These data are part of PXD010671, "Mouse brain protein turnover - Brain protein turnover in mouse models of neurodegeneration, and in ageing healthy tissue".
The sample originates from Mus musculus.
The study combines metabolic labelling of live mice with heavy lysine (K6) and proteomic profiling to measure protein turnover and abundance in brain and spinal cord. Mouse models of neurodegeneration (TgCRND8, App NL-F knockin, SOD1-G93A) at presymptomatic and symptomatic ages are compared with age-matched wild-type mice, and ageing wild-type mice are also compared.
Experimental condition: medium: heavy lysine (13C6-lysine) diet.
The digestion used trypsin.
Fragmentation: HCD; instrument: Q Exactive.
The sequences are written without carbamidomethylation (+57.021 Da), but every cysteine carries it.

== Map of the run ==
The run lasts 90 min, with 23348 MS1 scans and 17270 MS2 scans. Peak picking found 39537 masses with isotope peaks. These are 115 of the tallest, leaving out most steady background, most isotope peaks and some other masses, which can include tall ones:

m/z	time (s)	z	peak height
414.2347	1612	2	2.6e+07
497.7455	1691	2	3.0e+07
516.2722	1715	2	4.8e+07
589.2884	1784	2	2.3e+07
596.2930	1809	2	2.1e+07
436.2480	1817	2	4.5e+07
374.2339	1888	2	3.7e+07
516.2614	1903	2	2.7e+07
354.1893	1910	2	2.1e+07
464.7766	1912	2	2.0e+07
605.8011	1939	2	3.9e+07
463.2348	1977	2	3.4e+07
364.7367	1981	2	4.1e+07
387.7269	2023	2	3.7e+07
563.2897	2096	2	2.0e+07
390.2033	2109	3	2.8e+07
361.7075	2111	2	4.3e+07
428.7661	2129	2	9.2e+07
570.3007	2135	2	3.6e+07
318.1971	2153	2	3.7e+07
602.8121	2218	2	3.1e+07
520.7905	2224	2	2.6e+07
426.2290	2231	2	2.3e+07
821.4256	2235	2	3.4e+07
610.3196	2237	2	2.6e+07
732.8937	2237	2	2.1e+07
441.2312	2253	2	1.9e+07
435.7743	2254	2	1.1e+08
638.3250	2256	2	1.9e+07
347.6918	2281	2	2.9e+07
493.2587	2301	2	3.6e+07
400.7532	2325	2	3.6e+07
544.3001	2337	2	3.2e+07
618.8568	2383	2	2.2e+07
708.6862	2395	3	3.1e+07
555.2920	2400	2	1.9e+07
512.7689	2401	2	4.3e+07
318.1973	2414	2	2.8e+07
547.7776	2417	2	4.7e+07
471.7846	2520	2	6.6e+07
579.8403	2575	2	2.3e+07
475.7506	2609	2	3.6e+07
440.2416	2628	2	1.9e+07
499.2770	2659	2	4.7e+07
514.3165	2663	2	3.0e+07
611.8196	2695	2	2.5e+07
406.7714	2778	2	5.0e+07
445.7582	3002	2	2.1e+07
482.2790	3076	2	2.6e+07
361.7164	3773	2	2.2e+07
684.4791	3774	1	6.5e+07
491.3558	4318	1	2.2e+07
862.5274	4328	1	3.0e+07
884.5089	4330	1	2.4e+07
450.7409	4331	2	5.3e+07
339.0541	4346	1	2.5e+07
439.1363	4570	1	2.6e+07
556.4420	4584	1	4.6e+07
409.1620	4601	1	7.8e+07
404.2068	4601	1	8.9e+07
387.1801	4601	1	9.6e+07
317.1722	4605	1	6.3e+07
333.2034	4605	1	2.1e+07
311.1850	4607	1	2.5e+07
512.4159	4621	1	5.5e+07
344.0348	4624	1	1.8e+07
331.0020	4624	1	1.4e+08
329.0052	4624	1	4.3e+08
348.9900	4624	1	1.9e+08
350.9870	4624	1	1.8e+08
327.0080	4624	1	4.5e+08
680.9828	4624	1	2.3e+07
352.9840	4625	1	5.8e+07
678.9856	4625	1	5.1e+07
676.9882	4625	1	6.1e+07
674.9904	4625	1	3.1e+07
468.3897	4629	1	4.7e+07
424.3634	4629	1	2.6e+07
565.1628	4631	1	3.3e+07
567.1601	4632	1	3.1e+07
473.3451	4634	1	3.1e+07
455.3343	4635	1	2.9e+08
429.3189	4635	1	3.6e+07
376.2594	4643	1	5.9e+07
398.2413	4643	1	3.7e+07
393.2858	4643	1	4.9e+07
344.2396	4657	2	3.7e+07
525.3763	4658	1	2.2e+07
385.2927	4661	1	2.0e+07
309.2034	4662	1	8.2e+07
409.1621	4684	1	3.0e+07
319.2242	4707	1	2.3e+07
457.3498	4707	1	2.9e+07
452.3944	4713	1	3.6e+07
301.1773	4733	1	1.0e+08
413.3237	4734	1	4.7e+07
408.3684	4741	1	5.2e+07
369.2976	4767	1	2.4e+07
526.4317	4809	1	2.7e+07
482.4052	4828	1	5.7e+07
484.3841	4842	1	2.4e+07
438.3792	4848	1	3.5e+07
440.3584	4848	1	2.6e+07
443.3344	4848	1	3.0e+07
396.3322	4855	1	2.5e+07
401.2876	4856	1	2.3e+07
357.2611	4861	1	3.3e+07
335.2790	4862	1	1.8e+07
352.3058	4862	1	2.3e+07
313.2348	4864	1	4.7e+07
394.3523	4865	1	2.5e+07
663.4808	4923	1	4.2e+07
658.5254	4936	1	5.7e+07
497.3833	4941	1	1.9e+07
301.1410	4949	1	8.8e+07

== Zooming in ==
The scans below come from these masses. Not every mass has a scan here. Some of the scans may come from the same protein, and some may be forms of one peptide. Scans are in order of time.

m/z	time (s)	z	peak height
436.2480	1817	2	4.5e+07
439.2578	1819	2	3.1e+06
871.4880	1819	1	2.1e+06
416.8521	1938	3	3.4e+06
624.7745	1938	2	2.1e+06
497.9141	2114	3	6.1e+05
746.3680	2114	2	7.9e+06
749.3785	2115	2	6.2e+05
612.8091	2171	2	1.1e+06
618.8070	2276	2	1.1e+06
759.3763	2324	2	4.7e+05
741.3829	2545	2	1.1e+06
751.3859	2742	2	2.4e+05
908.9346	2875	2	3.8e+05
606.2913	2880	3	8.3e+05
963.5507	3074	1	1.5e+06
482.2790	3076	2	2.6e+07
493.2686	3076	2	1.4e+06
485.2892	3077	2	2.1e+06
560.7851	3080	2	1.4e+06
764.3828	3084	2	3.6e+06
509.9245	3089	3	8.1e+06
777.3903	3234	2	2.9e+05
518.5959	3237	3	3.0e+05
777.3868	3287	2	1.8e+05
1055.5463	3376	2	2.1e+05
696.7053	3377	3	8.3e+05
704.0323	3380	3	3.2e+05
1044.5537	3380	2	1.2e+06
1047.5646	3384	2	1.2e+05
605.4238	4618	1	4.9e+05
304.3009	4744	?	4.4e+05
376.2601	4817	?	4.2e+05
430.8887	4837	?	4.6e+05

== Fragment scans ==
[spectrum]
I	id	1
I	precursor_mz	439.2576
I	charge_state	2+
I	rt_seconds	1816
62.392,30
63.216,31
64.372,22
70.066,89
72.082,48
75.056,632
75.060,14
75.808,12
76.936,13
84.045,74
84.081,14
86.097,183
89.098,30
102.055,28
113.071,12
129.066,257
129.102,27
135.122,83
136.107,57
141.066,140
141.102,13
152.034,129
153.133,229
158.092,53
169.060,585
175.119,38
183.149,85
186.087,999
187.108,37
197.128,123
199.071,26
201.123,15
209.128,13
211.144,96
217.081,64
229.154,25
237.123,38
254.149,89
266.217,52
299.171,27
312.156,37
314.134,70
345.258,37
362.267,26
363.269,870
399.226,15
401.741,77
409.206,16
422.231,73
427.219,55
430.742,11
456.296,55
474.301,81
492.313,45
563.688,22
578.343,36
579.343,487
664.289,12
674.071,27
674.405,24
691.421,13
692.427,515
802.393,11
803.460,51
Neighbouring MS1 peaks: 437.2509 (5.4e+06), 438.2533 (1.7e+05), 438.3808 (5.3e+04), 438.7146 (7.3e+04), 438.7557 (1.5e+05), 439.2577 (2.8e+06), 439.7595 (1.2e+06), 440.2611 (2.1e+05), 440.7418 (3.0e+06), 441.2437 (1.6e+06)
Interpretation: GQISEPLK[Label:13C(6)] (confidence 0.99)
Protein: Hexokinase-1 (Hk1, P17710)
What each peak is: [(70.066, "immonium P"), (84.045, "immonium E-H2O"), (86.097, "immonium L/I"), (102.055, "immonium E"), (135.122, "y1-H2O"), (136.107, "y1-NH3"), (153.133, "y1"), (158.092, "a2"), (169.060, "b2-NH3"), (183.149, "internal PL-CO"), (186.087, "b2"), (199.071, "internal SE-H2O"), (201.123, "internal IS"), (211.144, "internal PL"), (217.081, "internal SE"), (266.217, "y2"), (299.171, "b3"), (314.134, "internal SEP"), (345.258, "y3-H2O"), (363.269, "y3"), (401.741, "y7-H2O^2"), (427.219, "internal ISEP"), (430.742, "p-NH3^2"), (474.301, "y4-H2O"), (492.313, "y4"), (579.343, "y5"), (692.427, "y6"), (803.460, "y7-NH3")]

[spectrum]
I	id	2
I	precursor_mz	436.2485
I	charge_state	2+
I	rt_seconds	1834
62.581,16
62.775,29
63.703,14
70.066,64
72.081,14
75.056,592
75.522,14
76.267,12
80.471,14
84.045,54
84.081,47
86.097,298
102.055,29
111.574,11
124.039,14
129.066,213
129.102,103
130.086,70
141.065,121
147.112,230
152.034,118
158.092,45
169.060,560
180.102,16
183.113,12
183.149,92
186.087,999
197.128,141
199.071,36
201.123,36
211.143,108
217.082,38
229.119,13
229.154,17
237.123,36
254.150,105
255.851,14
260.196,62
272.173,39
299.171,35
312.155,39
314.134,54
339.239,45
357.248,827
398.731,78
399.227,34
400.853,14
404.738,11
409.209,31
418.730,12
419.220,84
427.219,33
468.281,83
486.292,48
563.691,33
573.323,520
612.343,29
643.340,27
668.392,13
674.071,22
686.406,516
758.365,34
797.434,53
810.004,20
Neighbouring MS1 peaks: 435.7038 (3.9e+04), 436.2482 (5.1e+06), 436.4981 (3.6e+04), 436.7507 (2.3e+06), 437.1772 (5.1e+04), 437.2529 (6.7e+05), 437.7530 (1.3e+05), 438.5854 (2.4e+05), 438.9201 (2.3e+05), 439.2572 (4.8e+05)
Relative to scan 1, this peptide measures about 6.02 Da lighter. Recurring here: scan 1's b2 and b3. Moved by the same mass: that scan's y1 to 147.112, y2 to 260.196, y3 to 357.248, y4 to 486.292, y5 to 573.323.
Interpretation: GQISEPLK (confidence 0.99)
Protein: Hexokinase-1 (Hk1, P17710)
What each peak is: [(70.066, "immonium P"), (84.045, "immonium E-H2O"), (84.081, "immonium K-NH3"), (86.097, "immonium L/I"), (102.055, "immonium E"), (129.102, "y1-H2O"), (130.086, "y1-NH3"), (147.112, "y1"), (158.092, "a2"), (169.060, "b2-NH3"), (183.113, "internal IS-H2O"), (183.149, "internal PL-CO"), (186.087, "b2"), (199.071, "internal SE-H2O"), (201.123, "internal IS"), (211.143, "internal PL"), (217.082, "internal SE"), (260.196, "y2"), (299.171, "b3"), (314.134, "internal SEP"), (339.239, "y3-H2O"), (357.248, "y3"), (398.731, "y7-H2O^2"), (399.227, "y7-NH3^2"), (427.219, "internal ISEP"), (468.281, "y4-H2O"), (486.292, "y4"), (573.323, "y5"), (668.392, "y6-H2O"), (686.406, "y6"), (797.434, "y7-NH3")]

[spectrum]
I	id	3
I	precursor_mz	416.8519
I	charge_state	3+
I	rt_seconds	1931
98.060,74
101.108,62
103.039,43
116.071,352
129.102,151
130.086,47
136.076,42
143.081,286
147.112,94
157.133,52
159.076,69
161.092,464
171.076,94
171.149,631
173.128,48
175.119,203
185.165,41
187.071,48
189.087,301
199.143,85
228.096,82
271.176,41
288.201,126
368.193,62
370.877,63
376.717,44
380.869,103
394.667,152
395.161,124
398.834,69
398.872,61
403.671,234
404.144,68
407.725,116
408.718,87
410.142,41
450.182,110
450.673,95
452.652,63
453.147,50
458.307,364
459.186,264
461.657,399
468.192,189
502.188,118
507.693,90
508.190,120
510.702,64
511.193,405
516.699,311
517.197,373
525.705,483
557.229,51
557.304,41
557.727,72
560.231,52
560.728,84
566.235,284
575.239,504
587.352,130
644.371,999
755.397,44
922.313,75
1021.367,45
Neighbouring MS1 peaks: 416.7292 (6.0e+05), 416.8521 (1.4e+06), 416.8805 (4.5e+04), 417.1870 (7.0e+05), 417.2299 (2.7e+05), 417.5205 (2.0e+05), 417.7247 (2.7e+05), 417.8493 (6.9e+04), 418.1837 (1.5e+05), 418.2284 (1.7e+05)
Interpretation: no confident match

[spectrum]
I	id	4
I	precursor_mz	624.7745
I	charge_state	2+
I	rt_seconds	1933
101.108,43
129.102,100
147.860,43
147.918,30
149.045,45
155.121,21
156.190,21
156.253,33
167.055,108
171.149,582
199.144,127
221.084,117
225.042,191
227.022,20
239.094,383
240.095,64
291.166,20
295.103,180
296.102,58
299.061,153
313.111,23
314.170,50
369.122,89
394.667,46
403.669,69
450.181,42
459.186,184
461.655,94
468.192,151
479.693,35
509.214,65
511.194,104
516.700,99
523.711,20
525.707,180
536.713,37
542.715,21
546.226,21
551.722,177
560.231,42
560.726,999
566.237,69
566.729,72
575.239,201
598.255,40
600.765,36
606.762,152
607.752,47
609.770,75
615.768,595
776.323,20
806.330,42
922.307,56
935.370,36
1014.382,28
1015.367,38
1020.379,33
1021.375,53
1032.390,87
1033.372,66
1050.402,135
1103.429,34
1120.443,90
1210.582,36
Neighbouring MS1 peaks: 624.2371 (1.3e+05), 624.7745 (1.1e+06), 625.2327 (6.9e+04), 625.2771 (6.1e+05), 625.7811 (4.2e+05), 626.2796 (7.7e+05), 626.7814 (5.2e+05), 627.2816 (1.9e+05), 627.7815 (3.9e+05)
Interpretation: unidentified

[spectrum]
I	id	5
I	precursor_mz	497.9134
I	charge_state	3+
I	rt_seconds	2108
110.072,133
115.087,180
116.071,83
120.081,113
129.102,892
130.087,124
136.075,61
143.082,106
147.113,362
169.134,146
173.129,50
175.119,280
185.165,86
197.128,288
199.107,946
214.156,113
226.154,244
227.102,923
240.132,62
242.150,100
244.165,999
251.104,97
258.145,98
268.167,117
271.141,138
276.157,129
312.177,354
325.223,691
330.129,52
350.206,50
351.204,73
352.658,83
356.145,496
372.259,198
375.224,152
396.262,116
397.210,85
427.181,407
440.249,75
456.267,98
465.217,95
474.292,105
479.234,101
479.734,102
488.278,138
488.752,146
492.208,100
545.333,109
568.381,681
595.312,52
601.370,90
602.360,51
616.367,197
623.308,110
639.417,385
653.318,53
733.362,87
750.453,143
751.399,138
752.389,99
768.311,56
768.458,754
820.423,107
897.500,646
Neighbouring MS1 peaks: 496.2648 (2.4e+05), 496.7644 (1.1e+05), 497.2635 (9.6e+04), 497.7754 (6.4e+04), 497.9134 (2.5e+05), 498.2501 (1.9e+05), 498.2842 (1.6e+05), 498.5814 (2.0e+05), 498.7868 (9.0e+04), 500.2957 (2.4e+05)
Interpretation: AAQLCGAGM[Oxidation]AAVVEK (confidence 0.90)
Protein: Hexokinase-1 (Hk1, P17710)
What each peak is: [(115.087, "a2"), (129.102, "y1-H2O"), (130.087, "y1-NH3"), (143.082, "b2"), (147.113, "y1"), (258.145, "y2-H2O"), (271.141, "b3"), (276.157, "y2"), (375.224, "y3"), (474.292, "y4"), (545.333, "y5"), (616.367, "y6"), (820.423, "y8")]

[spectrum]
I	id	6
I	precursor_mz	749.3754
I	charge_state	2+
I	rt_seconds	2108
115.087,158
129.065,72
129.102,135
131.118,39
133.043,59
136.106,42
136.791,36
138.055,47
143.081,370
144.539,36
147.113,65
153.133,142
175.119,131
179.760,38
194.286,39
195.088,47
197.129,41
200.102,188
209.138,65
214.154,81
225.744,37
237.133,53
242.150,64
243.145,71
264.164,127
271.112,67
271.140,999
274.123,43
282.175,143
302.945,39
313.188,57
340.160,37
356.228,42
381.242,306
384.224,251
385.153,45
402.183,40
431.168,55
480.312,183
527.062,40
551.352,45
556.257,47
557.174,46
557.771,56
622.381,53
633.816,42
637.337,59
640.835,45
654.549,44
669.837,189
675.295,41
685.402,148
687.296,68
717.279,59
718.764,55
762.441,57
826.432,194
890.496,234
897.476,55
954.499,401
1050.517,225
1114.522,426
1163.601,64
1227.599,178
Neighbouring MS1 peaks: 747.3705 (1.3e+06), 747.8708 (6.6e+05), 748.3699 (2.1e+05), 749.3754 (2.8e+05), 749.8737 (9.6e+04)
Against scan 5, this peptide measures about 6.02 Da heavier. Recurring here: scan 5's b2 and b3. Moved by the same mass: that scan's y1 to 153.133, y2 to 282.175, y3 to 381.242, y4 to 480.312, y5 to 551.352.
Interpretation: AAQLCGAGM[Oxidation]AAVVEK[Label:13C(6)] (confidence 0.99)
Protein: Hexokinase-1 (Hk1, P17710)
What each peak is: [(115.087, "a2"), (129.065, "internal GA"), (133.043, "immonium C(cam)"), (136.106, "y1-NH3"), (143.081, "b2"), (153.133, "y1"), (200.102, "internal AQ"), (214.154, "internal QL-CO"), (242.150, "internal QL"), (243.145, "a3"), (264.164, "y2-H2O"), (271.140, "b3"), (274.123, "internal LC"), (282.175, "y2"), (313.188, "internal AQL"), (356.228, "a4"), (381.242, "y3"), (384.224, "b4"), (480.312, "y4"), (551.352, "y5"), (557.771, "y11^2"), (622.381, "y6"), (669.837, "y13-NH3^2"), (762.441, "y8-CH4SO"), (826.432, "y8"), (890.496, "y10-CH4SO"), (897.476, "y9"), (954.499, "y10"), (1114.522, "y11"), (1227.599, "y12")]

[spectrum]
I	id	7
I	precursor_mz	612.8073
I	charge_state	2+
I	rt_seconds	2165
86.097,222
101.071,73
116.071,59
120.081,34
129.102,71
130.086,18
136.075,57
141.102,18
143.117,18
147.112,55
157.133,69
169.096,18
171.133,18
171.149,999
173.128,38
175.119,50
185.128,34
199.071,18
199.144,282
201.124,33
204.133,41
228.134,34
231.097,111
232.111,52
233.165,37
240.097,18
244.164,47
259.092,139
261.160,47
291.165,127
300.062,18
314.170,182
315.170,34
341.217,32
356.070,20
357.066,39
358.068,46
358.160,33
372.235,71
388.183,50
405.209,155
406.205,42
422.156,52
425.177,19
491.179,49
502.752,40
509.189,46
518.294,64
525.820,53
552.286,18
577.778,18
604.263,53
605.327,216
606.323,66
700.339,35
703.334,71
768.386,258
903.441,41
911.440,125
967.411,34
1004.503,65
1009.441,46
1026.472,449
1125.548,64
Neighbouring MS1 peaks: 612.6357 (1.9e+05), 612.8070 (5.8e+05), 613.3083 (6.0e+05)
Interpretation: VVDE[Methyl]YSLNSGK (confidence 0.90)
Protein: Hexokinase-1 (Hk1, P17710)
What each peak is: [(86.097, "immonium L/I"), (129.102, "y1-H2O"), (130.086, "y1-NH3"), (136.075, "immonium Y"), (147.112, "y1"), (171.149, "a2"), (173.128, "internal SL-CO"), (199.144, "b2"), (201.124, "internal SL"), (204.133, "y2"), (228.134, "internal LN"), (231.097, "internal DE[Methyl]-CO"), (259.092, "internal DE[Methyl]"), (291.165, "y3"), (314.170, "b3"), (358.160, "internal VDE[Methyl]"), (388.183, "y4-NH3"), (405.209, "y4"), (422.156, "internal DE[Methyl]Y"), (509.189, "internal DE[Methyl]YS"), (518.294, "y5"), (605.327, "y6"), (768.386, "y7"), (911.440, "y8"), (1009.441, "y9-NH3"), (1026.472, "y9"), (1125.548, "y10")]

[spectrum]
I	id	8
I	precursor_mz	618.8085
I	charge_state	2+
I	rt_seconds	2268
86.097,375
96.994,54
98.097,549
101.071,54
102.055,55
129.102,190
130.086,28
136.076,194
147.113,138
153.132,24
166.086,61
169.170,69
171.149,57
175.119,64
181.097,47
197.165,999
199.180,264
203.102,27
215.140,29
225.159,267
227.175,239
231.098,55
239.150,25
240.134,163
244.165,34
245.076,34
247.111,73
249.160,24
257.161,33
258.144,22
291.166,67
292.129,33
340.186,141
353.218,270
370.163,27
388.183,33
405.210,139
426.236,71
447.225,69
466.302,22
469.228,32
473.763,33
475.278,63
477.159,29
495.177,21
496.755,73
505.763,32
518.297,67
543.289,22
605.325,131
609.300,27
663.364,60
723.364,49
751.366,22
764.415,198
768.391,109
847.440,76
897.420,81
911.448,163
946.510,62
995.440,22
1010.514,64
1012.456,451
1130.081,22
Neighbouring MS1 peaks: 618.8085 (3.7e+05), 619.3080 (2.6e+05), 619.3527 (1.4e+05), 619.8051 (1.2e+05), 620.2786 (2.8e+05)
Relative to scan 7, the neutral mass is about 12.00 Da heavier. Shared peaks include scan 7's y1, y3, y4, y5, y6 and y7.
Interpretation: [Delta:H(2)C(2)]-VVDEYSLNSGK (confidence 0.80); anything else (confidence 0.20)
Protein: Hexokinase-1 (Hk1, P17710), if the peptide is right
What each peak is: [(86.097, "immonium L/I"), (98.097, "a1"), (102.055, "immonium E"), (129.102, "y1-H2O"), (130.086, "y1-NH3"), (136.076, "immonium Y"), (147.113, "y1"), (197.165, "a2"), (225.159, "b2"), (245.076, "internal DE"), (291.166, "y3"), (340.186, "b3"), (388.183, "y4-NH3"), (405.210, "y4"), (469.228, "b4"), (518.297, "y5"), (605.325, "y6"), (751.366, "y7-NH3"), (768.391, "y7"), (995.440, "y9-NH3"), (1012.456, "y9")]

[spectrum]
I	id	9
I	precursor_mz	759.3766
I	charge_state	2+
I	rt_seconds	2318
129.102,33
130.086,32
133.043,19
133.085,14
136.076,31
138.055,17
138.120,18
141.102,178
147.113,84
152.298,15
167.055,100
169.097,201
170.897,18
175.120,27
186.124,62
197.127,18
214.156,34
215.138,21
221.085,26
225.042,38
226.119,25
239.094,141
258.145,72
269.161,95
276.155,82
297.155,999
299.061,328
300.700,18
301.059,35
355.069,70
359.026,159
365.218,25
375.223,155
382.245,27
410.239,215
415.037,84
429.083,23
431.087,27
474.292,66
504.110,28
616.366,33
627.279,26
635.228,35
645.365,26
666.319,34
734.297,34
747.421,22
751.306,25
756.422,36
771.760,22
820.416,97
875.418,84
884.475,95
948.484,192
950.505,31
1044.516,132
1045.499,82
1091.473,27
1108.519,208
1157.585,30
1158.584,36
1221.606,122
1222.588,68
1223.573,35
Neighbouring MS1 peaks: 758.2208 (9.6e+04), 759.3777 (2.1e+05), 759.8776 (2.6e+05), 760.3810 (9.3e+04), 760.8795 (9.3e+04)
Relative to scan 5, the neutral mass is about 26.02 Da heavier. Shared peaks include scan 5's y1, y2, y3, y4, y6 and y8. Shifted by that mass: scan 5's b2 to 169.097, b3 to 297.155.
Interpretation: [Delta:H(2)C(2)]-AAQLCGAGM[Oxidation]AAVVEK (confidence 0.90)
Protein: Hexokinase-1 (Hk1, P17710)
What each peak is: [(129.102, "y1-H2O"), (130.086, "y1-NH3"), (133.043, "immonium C(cam)"), (141.102, "a2"), (147.113, "y1"), (169.097, "b2"), (258.145, "y2-H2O"), (269.161, "a3"), (276.155, "y2"), (297.155, "b3"), (375.223, "y3"), (382.245, "a4"), (410.239, "b4"), (474.292, "y4"), (616.366, "y6"), (666.319, "y13-H2O^2"), (756.422, "y8-CH4SO"), (820.416, "y8"), (948.484, "y10"), (1044.516, "y11-CH4SO"), (1108.519, "y11"), (1221.606, "y12")]

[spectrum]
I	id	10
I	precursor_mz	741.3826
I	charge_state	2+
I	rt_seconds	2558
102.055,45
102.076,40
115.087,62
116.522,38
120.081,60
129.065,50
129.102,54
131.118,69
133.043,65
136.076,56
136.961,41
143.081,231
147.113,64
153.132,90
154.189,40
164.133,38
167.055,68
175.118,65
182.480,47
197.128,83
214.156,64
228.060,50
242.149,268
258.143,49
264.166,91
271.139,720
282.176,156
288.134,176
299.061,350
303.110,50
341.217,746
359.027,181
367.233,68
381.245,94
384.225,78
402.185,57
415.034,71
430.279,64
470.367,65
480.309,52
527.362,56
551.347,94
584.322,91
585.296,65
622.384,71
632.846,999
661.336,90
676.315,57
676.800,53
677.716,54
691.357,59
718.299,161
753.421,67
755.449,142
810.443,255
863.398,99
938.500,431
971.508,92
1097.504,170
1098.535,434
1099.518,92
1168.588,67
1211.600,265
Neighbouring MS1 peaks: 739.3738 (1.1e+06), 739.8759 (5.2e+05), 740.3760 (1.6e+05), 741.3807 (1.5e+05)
Compared with scan 6, the neutral mass is about 15.99 Da lighter. The peaks in common include scan 6's b3, b4, y1, y2, y3, y4, y5 and y6. Moved by the same mass: scan 6's y8 to 810.443, y10 to 938.500, y11 to 1098.535, y12 to 1211.600.
Interpretation: AAQLCGAGMAAVVEK[Label:13C(6)] (confidence 0.99)
Protein: Hexokinase-1 (Hk1, P17710)
What each peak is: [(102.055, "immonium E"), (115.087, "a2"), (133.043, "immonium C(cam)"), (143.081, "b2"), (153.132, "y1"), (242.149, "internal AAV"), (264.166, "y2-H2O"), (271.139, "b3"), (282.176, "y2"), (341.217, "internal AAVV"), (381.245, "y3"), (384.225, "b4"), (480.309, "y4"), (551.347, "y5"), (622.384, "y6"), (661.336, "y13-H2O^2"), (753.421, "y7"), (810.443, "y8"), (938.500, "y10"), (1098.535, "y11"), (1211.600, "y12")]

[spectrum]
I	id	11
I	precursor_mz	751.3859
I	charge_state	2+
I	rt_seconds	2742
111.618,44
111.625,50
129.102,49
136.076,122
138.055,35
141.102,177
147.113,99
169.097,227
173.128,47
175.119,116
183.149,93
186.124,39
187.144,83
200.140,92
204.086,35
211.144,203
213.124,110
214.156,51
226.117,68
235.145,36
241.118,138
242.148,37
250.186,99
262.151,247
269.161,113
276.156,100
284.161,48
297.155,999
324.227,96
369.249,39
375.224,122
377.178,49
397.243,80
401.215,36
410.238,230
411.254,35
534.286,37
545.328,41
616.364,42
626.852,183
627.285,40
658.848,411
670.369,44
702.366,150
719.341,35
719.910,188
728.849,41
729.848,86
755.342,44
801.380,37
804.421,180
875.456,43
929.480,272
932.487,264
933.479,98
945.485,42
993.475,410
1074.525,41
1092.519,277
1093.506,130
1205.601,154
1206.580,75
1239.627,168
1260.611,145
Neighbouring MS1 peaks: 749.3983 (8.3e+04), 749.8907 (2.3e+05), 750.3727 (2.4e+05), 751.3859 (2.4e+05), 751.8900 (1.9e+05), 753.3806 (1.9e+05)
Against scan 9, the neutral mass is about 15.98 Da lighter. The peaks in common include that scan's b2, b3, b4, y1, y2, y3 and y6. Shifted by that mass: that scan's y8 to 804.421, y10 to 932.487, y11 to 1092.519, y12 to 1205.601.
Interpretation: [Delta:H(2)C(2)]-AAQLCGAGMAAVVEK (confidence 0.90)
Protein: Hexokinase-1 (Hk1, P17710)
What each peak is: [(129.102, "y1-H2O"), (141.102, "a2"), (147.113, "y1"), (169.097, "b2"), (214.156, "internal QL-CO"), (242.148, "internal QL"), (269.161, "a3"), (276.156, "y2"), (297.155, "b3"), (375.224, "y3"), (410.238, "b4"), (545.328, "y5"), (616.364, "y6"), (627.285, "b6"), (755.342, "b8"), (804.421, "y8"), (875.456, "y9"), (932.487, "y10"), (1092.519, "y11"), (1205.601, "y12")]

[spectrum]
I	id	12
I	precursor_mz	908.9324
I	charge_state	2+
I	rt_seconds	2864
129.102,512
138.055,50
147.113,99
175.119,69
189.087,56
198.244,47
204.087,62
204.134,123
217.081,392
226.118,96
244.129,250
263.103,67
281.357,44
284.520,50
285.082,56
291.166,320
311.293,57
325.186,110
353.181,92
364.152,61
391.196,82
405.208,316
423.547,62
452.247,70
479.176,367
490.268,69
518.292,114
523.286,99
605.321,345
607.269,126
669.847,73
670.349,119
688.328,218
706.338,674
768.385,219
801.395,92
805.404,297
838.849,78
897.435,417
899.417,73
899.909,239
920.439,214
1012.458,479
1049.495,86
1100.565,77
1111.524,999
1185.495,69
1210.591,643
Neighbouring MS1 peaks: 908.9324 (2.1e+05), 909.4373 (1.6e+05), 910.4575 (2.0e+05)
Against scan 7, the neutral mass is about 592.25 Da heavier. The peaks in common include scan 7's y1, y2, y3, y4, y5, y6 and y7.
Interpretation: TDFDKVVDEYSLNSGK (confidence 0.99)
Protein: Hexokinase-1 (Hk1, P17710)
What each peak is: [(129.102, "y1-H2O"), (147.113, "y1"), (189.087, "a2"), (204.134, "y2"), (217.081, "b2"), (244.129, "internal DK"), (263.103, "internal DF"), (291.166, "y3"), (364.152, "b3"), (391.196, "internal FDK"), (405.208, "y4"), (479.176, "b4"), (490.268, "internal FDKV"), (518.292, "y5"), (605.321, "y6"), (607.269, "b5"), (669.847, "y12^2"), (670.349, "y12^2+i"), (688.328, "b6-H2O"), (706.338, "b6"), (768.385, "y7"), (805.404, "b7"), (897.435, "y8"), (920.439, "b8"), (1012.458, "y9"), (1111.524, "y10"), (1210.591, "y11")]

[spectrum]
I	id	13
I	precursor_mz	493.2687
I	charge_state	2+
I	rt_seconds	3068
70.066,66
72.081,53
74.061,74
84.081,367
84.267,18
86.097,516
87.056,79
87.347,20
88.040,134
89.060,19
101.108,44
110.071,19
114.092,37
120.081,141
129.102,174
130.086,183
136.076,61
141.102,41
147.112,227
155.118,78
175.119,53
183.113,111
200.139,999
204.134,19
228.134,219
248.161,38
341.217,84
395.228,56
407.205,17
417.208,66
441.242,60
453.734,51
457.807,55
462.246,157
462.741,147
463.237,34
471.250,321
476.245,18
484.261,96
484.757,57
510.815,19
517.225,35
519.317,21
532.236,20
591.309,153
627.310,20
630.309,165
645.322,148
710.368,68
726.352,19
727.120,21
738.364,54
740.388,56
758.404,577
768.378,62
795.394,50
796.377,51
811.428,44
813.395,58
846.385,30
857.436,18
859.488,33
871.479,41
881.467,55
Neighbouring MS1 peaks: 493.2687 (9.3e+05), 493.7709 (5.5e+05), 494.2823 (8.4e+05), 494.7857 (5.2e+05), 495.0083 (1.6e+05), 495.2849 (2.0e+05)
Interpretation: NILIDFTK with a sodium ion in place of a proton (+21.982 Da); the site is not settled (confidence 0.90)
Protein: Hexokinase-1 (Hk1, P17710) (or a close relative)
What each peak is: [(74.061, "immonium T"), (84.081, "immonium K-NH3"), (86.097, "immonium L/I"), (87.056, "a1"), (101.108, "immonium K"), (120.081, "immonium F"), (129.102, "y1-H2O"), (130.086, "y1-NH3"), (147.112, "y1"), (200.139, "a2"), (228.134, "b2"), (248.161, "y2"), (341.217, "b3"), (395.228, "y3"), (484.261, "p-H2O^2"), (484.757, "p-NH3^2"), (532.236, "y4"), (591.309, "b5"), (627.310, "y5-H2O"), (645.322, "y5"), (740.388, "y6-H2O"), (758.404, "y6")]

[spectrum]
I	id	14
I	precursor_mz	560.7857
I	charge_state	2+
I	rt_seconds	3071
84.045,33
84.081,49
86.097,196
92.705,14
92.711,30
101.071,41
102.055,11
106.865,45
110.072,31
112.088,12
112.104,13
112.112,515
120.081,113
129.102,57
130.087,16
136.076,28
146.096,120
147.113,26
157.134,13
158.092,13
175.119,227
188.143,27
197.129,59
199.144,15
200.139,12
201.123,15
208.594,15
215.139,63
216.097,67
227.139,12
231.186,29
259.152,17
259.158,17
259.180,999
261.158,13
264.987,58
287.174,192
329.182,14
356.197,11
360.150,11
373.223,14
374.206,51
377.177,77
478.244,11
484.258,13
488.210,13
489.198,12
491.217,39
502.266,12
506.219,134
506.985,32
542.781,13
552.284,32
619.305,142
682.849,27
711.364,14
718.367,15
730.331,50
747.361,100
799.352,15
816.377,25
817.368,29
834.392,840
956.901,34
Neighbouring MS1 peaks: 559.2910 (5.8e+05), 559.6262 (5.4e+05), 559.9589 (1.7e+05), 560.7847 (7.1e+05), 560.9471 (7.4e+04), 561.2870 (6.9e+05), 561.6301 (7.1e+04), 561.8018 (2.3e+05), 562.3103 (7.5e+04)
Interpretation: [Delta:H(2)C(2)]-FLSQIESDR (confidence 0.80); anything else (confidence 0.20)
Protein: Hexokinase-1 (Hk1, P17710) (or a close relative), if the peptide is right
What each peak is: [(84.045, "immonium E-H2O"), (86.097, "immonium L/I"), (101.071, "immonium Q"), (102.055, "immonium E"), (112.088, "immonium R-NH3"), (120.081, "immonium F"), (146.096, "a1"), (158.092, "y1-NH3"), (175.119, "y1"), (201.123, "internal LS"), (216.097, "internal SQ"), (259.180, "a2"), (287.174, "b2"), (329.182, "internal LSQ"), (356.197, "b3-H2O"), (360.150, "y3-NH3"), (374.206, "b3"), (377.177, "y3"), (484.258, "b4-H2O"), (488.210, "y4-H2O"), (502.266, "b4"), (506.219, "y4"), (619.305, "y5"), (730.331, "y6-NH3"), (747.361, "y6"), (816.377, "y7-H2O"), (817.368, "y7-NH3"), (834.392, "y7")]

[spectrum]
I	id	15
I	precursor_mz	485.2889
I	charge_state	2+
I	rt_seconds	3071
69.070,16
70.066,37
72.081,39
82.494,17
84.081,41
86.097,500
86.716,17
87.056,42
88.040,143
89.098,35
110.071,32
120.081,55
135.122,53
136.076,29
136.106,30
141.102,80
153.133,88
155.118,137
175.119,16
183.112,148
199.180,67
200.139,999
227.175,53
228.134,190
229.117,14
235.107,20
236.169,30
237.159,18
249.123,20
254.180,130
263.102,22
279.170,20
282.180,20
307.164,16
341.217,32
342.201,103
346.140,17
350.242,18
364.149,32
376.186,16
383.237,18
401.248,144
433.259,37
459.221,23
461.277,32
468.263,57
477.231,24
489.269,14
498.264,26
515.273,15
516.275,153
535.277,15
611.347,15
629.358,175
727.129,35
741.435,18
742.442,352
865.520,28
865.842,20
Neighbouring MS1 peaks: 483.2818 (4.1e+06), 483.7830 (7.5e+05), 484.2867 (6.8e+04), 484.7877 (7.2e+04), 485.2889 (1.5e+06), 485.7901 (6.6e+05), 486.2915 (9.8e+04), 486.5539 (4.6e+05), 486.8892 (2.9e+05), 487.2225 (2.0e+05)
Against scan 13, the neutral mass is about 15.96 Da lighter. The peaks in common include scan 13's b2 and b3. Moved by the same mass: scan 13's y4 to 516.275, y5 to 629.358, y6 to 742.442.
Interpretation: NILIDFTK[Label:13C(6)] (confidence 0.99)
Protein: Hexokinase-1 (Hk1, P17710) (or a close relative)
What each peak is: [(86.097, "immonium L/I"), (87.056, "a1"), (88.040, "immonium D"), (120.081, "immonium F"), (135.122, "y1-H2O"), (136.106, "y1-NH3"), (153.133, "y1"), (199.180, "internal IL-CO"), (200.139, "a2"), (227.175, "internal IL"), (228.134, "b2"), (229.117, "internal ID"), (235.107, "internal DF-CO"), (236.169, "y2-H2O"), (249.123, "internal FT"), (254.180, "y2"), (263.102, "internal DF"), (341.217, "b3"), (342.201, "internal LID"), (346.140, "internal DFT-H2O"), (364.149, "internal DFT"), (376.186, "internal IDF"), (383.237, "y3-H2O"), (401.248, "y3"), (477.231, "internal IDFT"), (489.269, "internal LIDF"), (498.264, "y4-H2O"), (516.275, "y4"), (611.347, "y5-H2O"), (629.358, "y5"), (742.442, "y6")]

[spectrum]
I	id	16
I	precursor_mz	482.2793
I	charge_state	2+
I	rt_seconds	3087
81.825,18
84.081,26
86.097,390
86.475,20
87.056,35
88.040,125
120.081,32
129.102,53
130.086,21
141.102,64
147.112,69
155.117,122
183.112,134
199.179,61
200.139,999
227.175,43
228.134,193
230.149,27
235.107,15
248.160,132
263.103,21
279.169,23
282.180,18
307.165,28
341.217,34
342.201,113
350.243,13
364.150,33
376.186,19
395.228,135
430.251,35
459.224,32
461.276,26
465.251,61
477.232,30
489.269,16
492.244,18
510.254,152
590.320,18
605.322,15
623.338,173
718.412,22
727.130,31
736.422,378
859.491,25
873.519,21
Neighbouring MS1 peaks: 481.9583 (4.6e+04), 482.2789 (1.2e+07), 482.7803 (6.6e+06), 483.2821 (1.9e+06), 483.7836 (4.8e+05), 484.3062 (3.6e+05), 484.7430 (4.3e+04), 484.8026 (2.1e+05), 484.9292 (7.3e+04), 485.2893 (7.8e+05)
Compared with scan 15, this peptide measures about 6.02 Da lighter. Shared peaks include that scan's b2 and b3. Moved by the same mass: scan 15's y1 to 147.112, y2 to 248.160, y3 to 395.228, y4 to 510.254, y5 to 623.338.
Interpretation: NILIDFTK (confidence 0.99)
Protein: Hexokinase-1 (Hk1, P17710) (or a close relative)
What each peak is: [(84.081, "immonium K-NH3"), (86.097, "immonium L/I"), (87.056, "a1"), (88.040, "immonium D"), (120.081, "immonium F"), (129.102, "y1-H2O"), (130.086, "y1-NH3"), (147.112, "y1"), (199.179, "internal IL-CO"), (200.139, "a2"), (227.175, "internal IL"), (228.134, "b2"), (230.149, "y2-H2O"), (235.107, "internal DF-CO"), (248.160, "y2"), (263.103, "internal DF"), (341.217, "b3"), (342.201, "internal LID"), (364.150, "internal DFT"), (376.186, "internal IDF"), (395.228, "y3"), (477.232, "internal IDFT"), (489.269, "internal LIDF"), (492.244, "y4-H2O"), (510.254, "y4"), (605.322, "y5-H2O"), (623.338, "y5"), (718.412, "y6-H2O"), (736.422, "y6")]

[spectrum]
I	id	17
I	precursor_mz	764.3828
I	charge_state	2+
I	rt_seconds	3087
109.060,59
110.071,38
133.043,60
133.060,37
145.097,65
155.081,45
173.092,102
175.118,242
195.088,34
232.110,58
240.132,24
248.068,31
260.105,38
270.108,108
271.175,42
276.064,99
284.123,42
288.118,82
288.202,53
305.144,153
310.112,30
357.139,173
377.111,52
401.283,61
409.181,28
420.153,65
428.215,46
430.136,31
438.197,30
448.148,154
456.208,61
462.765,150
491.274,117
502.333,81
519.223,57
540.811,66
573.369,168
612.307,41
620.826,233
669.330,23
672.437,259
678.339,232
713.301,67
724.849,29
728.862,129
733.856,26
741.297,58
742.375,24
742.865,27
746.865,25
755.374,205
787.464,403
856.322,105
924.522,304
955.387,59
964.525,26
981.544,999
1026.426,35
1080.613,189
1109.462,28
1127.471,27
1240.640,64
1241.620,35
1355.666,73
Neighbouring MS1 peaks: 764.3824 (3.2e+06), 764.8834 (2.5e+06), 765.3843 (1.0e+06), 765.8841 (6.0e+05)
Interpretation: ATDCVGHDVATLLR (confidence 0.99)
Protein: Hexokinase-1 (Hk1, P17710)
What each peak is: [(110.071, "immonium H"), (133.043, "immonium C(cam)"), (145.097, "a2"), (155.081, "b2-H2O"), (173.092, "b2"), (175.118, "y1"), (195.088, "internal GH"), (232.110, "internal CV-CO"), (248.068, "internal DC-CO"), (260.105, "internal CV"), (270.108, "b3-H2O"), (271.175, "y2-NH3"), (276.064, "internal DC"), (288.118, "b3"), (288.202, "y2"), (310.112, "internal GHD"), (377.111, "internal TDC"), (401.283, "y3"), (409.181, "internal VGHD"), (420.153, "a4"), (430.136, "b4-H2O"), (448.148, "b4"), (462.765, "y8^2"), (491.274, "y9^2"), (502.333, "y4"), (540.811, "y10^2"), (573.369, "y5"), (612.307, "y11-NH3^2"), (620.826, "y11^2"), (669.330, "y12-H2O^2"), (672.437, "y6"), (678.339, "y12^2"), (713.301, "a7"), (728.862, "y13^2"), (741.297, "b7"), (755.374, "p-H2O^2"), (787.464, "y7"), (856.322, "b8"), (924.522, "y8"), (955.387, "b9"), (964.525, "y9-NH3"), (981.544, "y9"), (1026.426, "b10"), (1080.613, "y10"), (1109.462, "b11-H2O"), (1127.471, "b11"), (1240.640, "y11"), (1355.666, "y12")]

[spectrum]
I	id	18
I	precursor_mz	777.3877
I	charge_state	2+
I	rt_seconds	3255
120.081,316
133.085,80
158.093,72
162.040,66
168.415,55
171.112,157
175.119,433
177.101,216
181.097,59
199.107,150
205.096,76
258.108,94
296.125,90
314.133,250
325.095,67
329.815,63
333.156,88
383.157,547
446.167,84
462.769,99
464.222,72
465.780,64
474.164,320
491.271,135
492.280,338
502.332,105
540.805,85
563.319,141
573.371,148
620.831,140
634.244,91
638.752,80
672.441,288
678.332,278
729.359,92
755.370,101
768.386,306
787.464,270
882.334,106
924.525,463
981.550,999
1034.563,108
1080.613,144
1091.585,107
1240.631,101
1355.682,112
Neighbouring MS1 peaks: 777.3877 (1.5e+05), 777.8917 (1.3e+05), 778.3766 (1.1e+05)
Relative to scan 17, this peptide measures about 26.01 Da heavier. Shared peaks include that scan's y9, y9^2, y10, y10^2, y11, y11^2, y12 and y12^2. Shifted by that mass: scan 17's b2 to 199.107, b3 to 314.133, b4 to 474.164, b8 to 882.334.
Interpretation: [Delta:H(2)C(2)]-ATDCVGHDVATLLR (confidence 0.85); anything else (confidence 0.15)
Protein: Hexokinase-1 (Hk1, P17710)
What each peak is: [(158.093, "y1-NH3"), (171.112, "a2"), (175.119, "y1"), (181.097, "b2-H2O"), (199.107, "b2"), (296.125, "b3-H2O"), (314.133, "b3"), (446.167, "a4"), (462.769, "y8^2"), (474.164, "b4"), (491.271, "y9^2"), (502.332, "y4"), (540.805, "y10^2"), (573.371, "y5"), (620.831, "y11^2"), (672.441, "y6"), (678.332, "y12^2"), (768.386, "p-H2O^2"), (787.464, "y7"), (882.334, "b8"), (924.525, "y8"), (981.550, "y9"), (1080.613, "y10"), (1240.631, "y11"), (1355.682, "y12")]

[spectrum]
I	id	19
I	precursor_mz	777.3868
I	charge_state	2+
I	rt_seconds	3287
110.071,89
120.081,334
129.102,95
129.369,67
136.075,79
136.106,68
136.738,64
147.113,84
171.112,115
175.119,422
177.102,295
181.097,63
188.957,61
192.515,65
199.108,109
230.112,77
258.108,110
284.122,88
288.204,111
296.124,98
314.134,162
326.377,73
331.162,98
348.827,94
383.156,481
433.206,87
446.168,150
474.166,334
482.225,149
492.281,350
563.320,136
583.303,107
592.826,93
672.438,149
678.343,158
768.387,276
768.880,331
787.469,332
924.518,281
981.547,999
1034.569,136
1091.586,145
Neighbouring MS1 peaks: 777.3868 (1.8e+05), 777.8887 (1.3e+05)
The same precursor as scan 18. Shared peaks include scan 18's b3, b4, y1, y6, y7, y8, y9 and y12^2.
Interpretation: [Delta:H(2)C(2)]-ATDCVGHDVATLLR (confidence 0.85); anything else (confidence 0.15)
Protein: Hexokinase-1 (Hk1, P17710)
What each peak is: [(110.071, "immonium H"), (171.112, "a2"), (175.119, "y1"), (181.097, "b2-H2O"), (199.108, "b2"), (288.204, "y2"), (296.124, "b3-H2O"), (314.134, "b3"), (446.168, "a4"), (474.166, "b4"), (672.438, "y6"), (678.343, "y12^2"), (768.387, "p-H2O^2"), (768.880, "p-NH3^2"), (787.469, "y7"), (924.518, "y8"), (981.547, "y9")]

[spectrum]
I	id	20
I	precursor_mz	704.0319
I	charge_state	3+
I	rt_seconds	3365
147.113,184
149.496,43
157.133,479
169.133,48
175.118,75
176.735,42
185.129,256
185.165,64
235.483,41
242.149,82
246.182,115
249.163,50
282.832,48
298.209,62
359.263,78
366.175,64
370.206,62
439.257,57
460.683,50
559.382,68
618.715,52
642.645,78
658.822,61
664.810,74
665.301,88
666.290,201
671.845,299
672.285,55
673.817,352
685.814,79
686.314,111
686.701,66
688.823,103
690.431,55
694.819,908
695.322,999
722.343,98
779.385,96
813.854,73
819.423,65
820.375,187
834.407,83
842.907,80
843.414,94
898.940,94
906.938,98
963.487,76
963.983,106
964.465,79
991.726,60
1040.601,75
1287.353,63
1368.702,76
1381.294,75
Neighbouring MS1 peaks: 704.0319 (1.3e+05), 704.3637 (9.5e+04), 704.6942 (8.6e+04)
Interpretation: AILQQLGLNSTCDDSILVK with a sodium ion in place of a proton (+21.982 Da); the site is not settled (confidence 0.40); anything else (confidence 0.60)
Protein: Hexokinase-1 (Hk1, P17710), if the peptide is right
What each peak is: [(147.113, "y1"), (157.133, "a2"), (185.129, "b2"), (246.182, "y2"), (298.209, "b3"), (359.263, "y3"), (370.206, "internal LQQ"), (559.382, "y5"), (722.343, "y13^2"), (834.407, "y15-NH3^2"), (842.907, "y15^2"), (843.414, "y15^2+i"), (906.938, "y16^2"), (963.487, "y17^2"), (963.983, "y17^2+i")]

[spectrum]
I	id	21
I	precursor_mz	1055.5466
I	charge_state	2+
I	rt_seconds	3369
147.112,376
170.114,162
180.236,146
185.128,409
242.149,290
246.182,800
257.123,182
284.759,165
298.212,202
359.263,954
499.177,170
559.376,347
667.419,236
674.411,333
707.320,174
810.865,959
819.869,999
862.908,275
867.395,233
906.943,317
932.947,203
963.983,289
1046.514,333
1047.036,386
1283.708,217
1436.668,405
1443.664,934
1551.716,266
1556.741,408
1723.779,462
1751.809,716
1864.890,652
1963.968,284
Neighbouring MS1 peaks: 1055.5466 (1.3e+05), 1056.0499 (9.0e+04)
Interpretation: AILQQLGLNSTCDDSILVK plus a sodium ion in place of a proton (+21.982 Da), site not determined (confidence 0.90)
Protein: Hexokinase-1 (Hk1, P17710)
What each peak is: [(147.112, "y1"), (185.128, "b2"), (242.149, "internal LQ"), (246.182, "y2"), (257.123, "internal QQ"), (298.212, "b3"), (359.263, "y3"), (559.376, "y5"), (667.419, "b6"), (674.411, "y6"), (906.943, "y16^2"), (1047.036, "p-NH3^2"), (1436.668, "b13"), (1443.664, "y13"), (1551.716, "b14"), (1556.741, "y14"), (1751.809, "b16"), (1864.890, "b17"), (1963.968, "b18")]

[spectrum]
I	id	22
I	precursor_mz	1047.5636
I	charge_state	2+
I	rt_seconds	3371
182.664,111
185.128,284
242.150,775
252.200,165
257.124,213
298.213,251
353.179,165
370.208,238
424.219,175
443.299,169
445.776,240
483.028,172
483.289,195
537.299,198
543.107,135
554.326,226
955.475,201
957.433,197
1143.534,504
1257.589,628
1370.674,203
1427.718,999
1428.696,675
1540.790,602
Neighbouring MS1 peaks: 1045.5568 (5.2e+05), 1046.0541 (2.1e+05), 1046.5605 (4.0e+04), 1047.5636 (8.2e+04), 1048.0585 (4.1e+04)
Compared with scan 21, the neutral mass is about 15.97 Da lighter. Recurring here: that scan's b2 and b3. Shifted by that mass: scan 21's y13 to 1427.718, y14 to 1540.790.
Interpretation: AILQQLGLNSTCDDSILVK[Label:13C(6)] (confidence 0.90)
Protein: Hexokinase-1 (Hk1, P17710)
What each peak is: [(185.128, "b2"), (242.150, "internal LQ"), (252.200, "y2"), (257.124, "internal QQ"), (298.213, "b3"), (370.208, "internal LQQ"), (483.289, "internal ILQQ"), (537.299, "b5-NH3"), (554.326, "b5"), (955.475, "y8"), (1257.589, "y11"), (1370.674, "y12"), (1427.718, "y13"), (1540.790, "y14")]

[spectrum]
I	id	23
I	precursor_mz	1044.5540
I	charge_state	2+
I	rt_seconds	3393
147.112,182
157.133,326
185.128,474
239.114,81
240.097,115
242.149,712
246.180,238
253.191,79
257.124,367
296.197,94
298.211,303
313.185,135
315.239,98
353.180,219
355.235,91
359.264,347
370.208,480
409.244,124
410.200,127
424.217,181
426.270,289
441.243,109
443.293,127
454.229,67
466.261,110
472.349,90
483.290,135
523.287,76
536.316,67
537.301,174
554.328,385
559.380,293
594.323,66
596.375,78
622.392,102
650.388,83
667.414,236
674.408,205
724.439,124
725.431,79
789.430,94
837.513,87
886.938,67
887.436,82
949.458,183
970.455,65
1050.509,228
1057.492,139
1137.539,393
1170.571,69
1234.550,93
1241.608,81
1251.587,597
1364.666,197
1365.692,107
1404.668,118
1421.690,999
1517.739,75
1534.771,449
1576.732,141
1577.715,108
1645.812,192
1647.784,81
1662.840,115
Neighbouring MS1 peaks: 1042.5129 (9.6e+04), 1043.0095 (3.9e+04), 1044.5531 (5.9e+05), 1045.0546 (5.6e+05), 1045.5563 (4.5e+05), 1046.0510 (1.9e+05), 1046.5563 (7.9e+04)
Against scan 22, this peptide measures about 6.02 Da lighter. Recurring here: scan 22's b2, b3 and b5. Moved by the same mass: scan 22's y2 to 246.180, y8 to 949.458, y11 to 1251.587, y12 to 1364.666, y13 to 1421.690.
Interpretation: AILQQLGLNSTCDDSILVK (confidence 0.99)
Protein: Hexokinase-1 (Hk1, P17710)
What each peak is: [(147.112, "y1"), (157.133, "a2"), (185.128, "b2"), (242.149, "internal LQ"), (246.180, "y2"), (257.124, "internal QQ"), (298.211, "b3"), (355.235, "internal ILQ"), (359.264, "y3"), (370.208, "internal LQQ"), (409.244, "b4-NH3"), (426.270, "b4"), (472.349, "y4"), (483.290, "internal ILQQ"), (536.316, "b5-H2O"), (537.301, "b5-NH3"), (554.328, "b5"), (559.380, "y5"), (650.388, "b6-NH3"), (667.414, "b6"), (674.408, "y6"), (724.439, "b7"), (789.430, "y7"), (837.513, "b8"), (886.938, "y16-H2O^2"), (887.436, "y16-NH3^2"), (949.458, "y8"), (1050.509, "y9"), (1137.539, "y10"), (1234.550, "y11-NH3"), (1251.587, "y11"), (1364.666, "y12"), (1404.668, "y13-NH3"), (1421.690, "y13"), (1517.739, "y14-NH3"), (1534.771, "y14"), (1645.812, "y15-NH3"), (1662.840, "y15")]

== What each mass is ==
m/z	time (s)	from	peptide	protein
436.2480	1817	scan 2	GQISEPLK	Hk1
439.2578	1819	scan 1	GQISEPLK[Label:13C(6)]	Hk1
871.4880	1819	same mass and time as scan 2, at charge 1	GQISEPLK	Hk1
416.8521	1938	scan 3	unlabelled	-
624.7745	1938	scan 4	unlabelled	-
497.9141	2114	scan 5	AAQLCGAGM[Oxidation]AAVVEK	Hk1
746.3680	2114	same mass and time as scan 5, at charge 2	AAQLCGAGM[Oxidation]AAVVEK	Hk1
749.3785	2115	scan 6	AAQLCGAGM[Oxidation]AAVVEK[Label:13C(6)]	Hk1
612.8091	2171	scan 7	VVDE[Methyl]YSLNSGK	Hk1
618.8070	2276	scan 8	[Delta:H(2)C(2)]-VVDEYSLNSGK (uncertain)	Hk1, if the peptide is right
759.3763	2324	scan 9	[Delta:H(2)C(2)]-AAQLCGAGM[Oxidation]AAVVEK	Hk1
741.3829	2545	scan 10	AAQLCGAGMAAVVEK[Label:13C(6)]	Hk1
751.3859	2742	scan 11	[Delta:H(2)C(2)]-AAQLCGAGMAAVVEK	Hk1
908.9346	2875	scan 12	TDFDKVVDEYSLNSGK	Hk1
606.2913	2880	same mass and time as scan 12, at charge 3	TDFDKVVDEYSLNSGK	Hk1
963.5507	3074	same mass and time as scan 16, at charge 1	NILIDFTK	Hk1 (or a close relative)
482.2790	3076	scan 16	NILIDFTK	Hk1 (or a close relative)
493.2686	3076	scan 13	NILIDFTK + a sodium ion in place of a proton (+21.982 Da) (site open)	Hk1 (or a close relative)
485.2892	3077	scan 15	NILIDFTK[Label:13C(6)]	Hk1 (or a close relative)
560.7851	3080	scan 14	[Delta:H(2)C(2)]-FLSQIESDR (uncertain)	Hk1 (or a close relative), if the peptide is right
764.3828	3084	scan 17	ATDCVGHDVATLLR	Hk1
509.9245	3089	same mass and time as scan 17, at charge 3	ATDCVGHDVATLLR	Hk1
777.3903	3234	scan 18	[Delta:H(2)C(2)]-ATDCVGHDVATLLR	Hk1
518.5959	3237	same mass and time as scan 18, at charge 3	[Delta:H(2)C(2)]-ATDCVGHDVATLLR	Hk1
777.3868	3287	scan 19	[Delta:H(2)C(2)]-ATDCVGHDVATLLR	Hk1
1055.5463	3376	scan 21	AILQQLGLNSTCDDSILVK and a sodium ion in place of a proton (+21.982 Da), position not fixed by the fragments	Hk1
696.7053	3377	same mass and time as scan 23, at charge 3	AILQQLGLNSTCDDSILVK	Hk1
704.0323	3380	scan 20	AILQQLGLNSTCDDSILVK + a sodium ion in place of a proton (+21.982 Da) (site open) (only a guess)	Hk1, if the peptide is right
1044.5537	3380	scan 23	AILQQLGLNSTCDDSILVK	Hk1
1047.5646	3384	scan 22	AILQQLGLNSTCDDSILVK[Label:13C(6)]	Hk1
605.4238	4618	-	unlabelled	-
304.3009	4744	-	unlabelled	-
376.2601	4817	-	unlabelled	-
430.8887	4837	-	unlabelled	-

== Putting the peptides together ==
- Scans 1, 2, 5, 6, 7, 9, 10, 11, 12, 13, 15, 16, 17, 18, 19, 21, 22 and 23: 7 peptides of Hexokinase-1 (Hk1, P17710). These scans cover residues 681-694, 779-794, 812-819, 826-833, 858-876 and 886-900 of its 974 residues. 1 of the peptides could also come from a close relative. Scans 8, 14 and 20 may belong here too.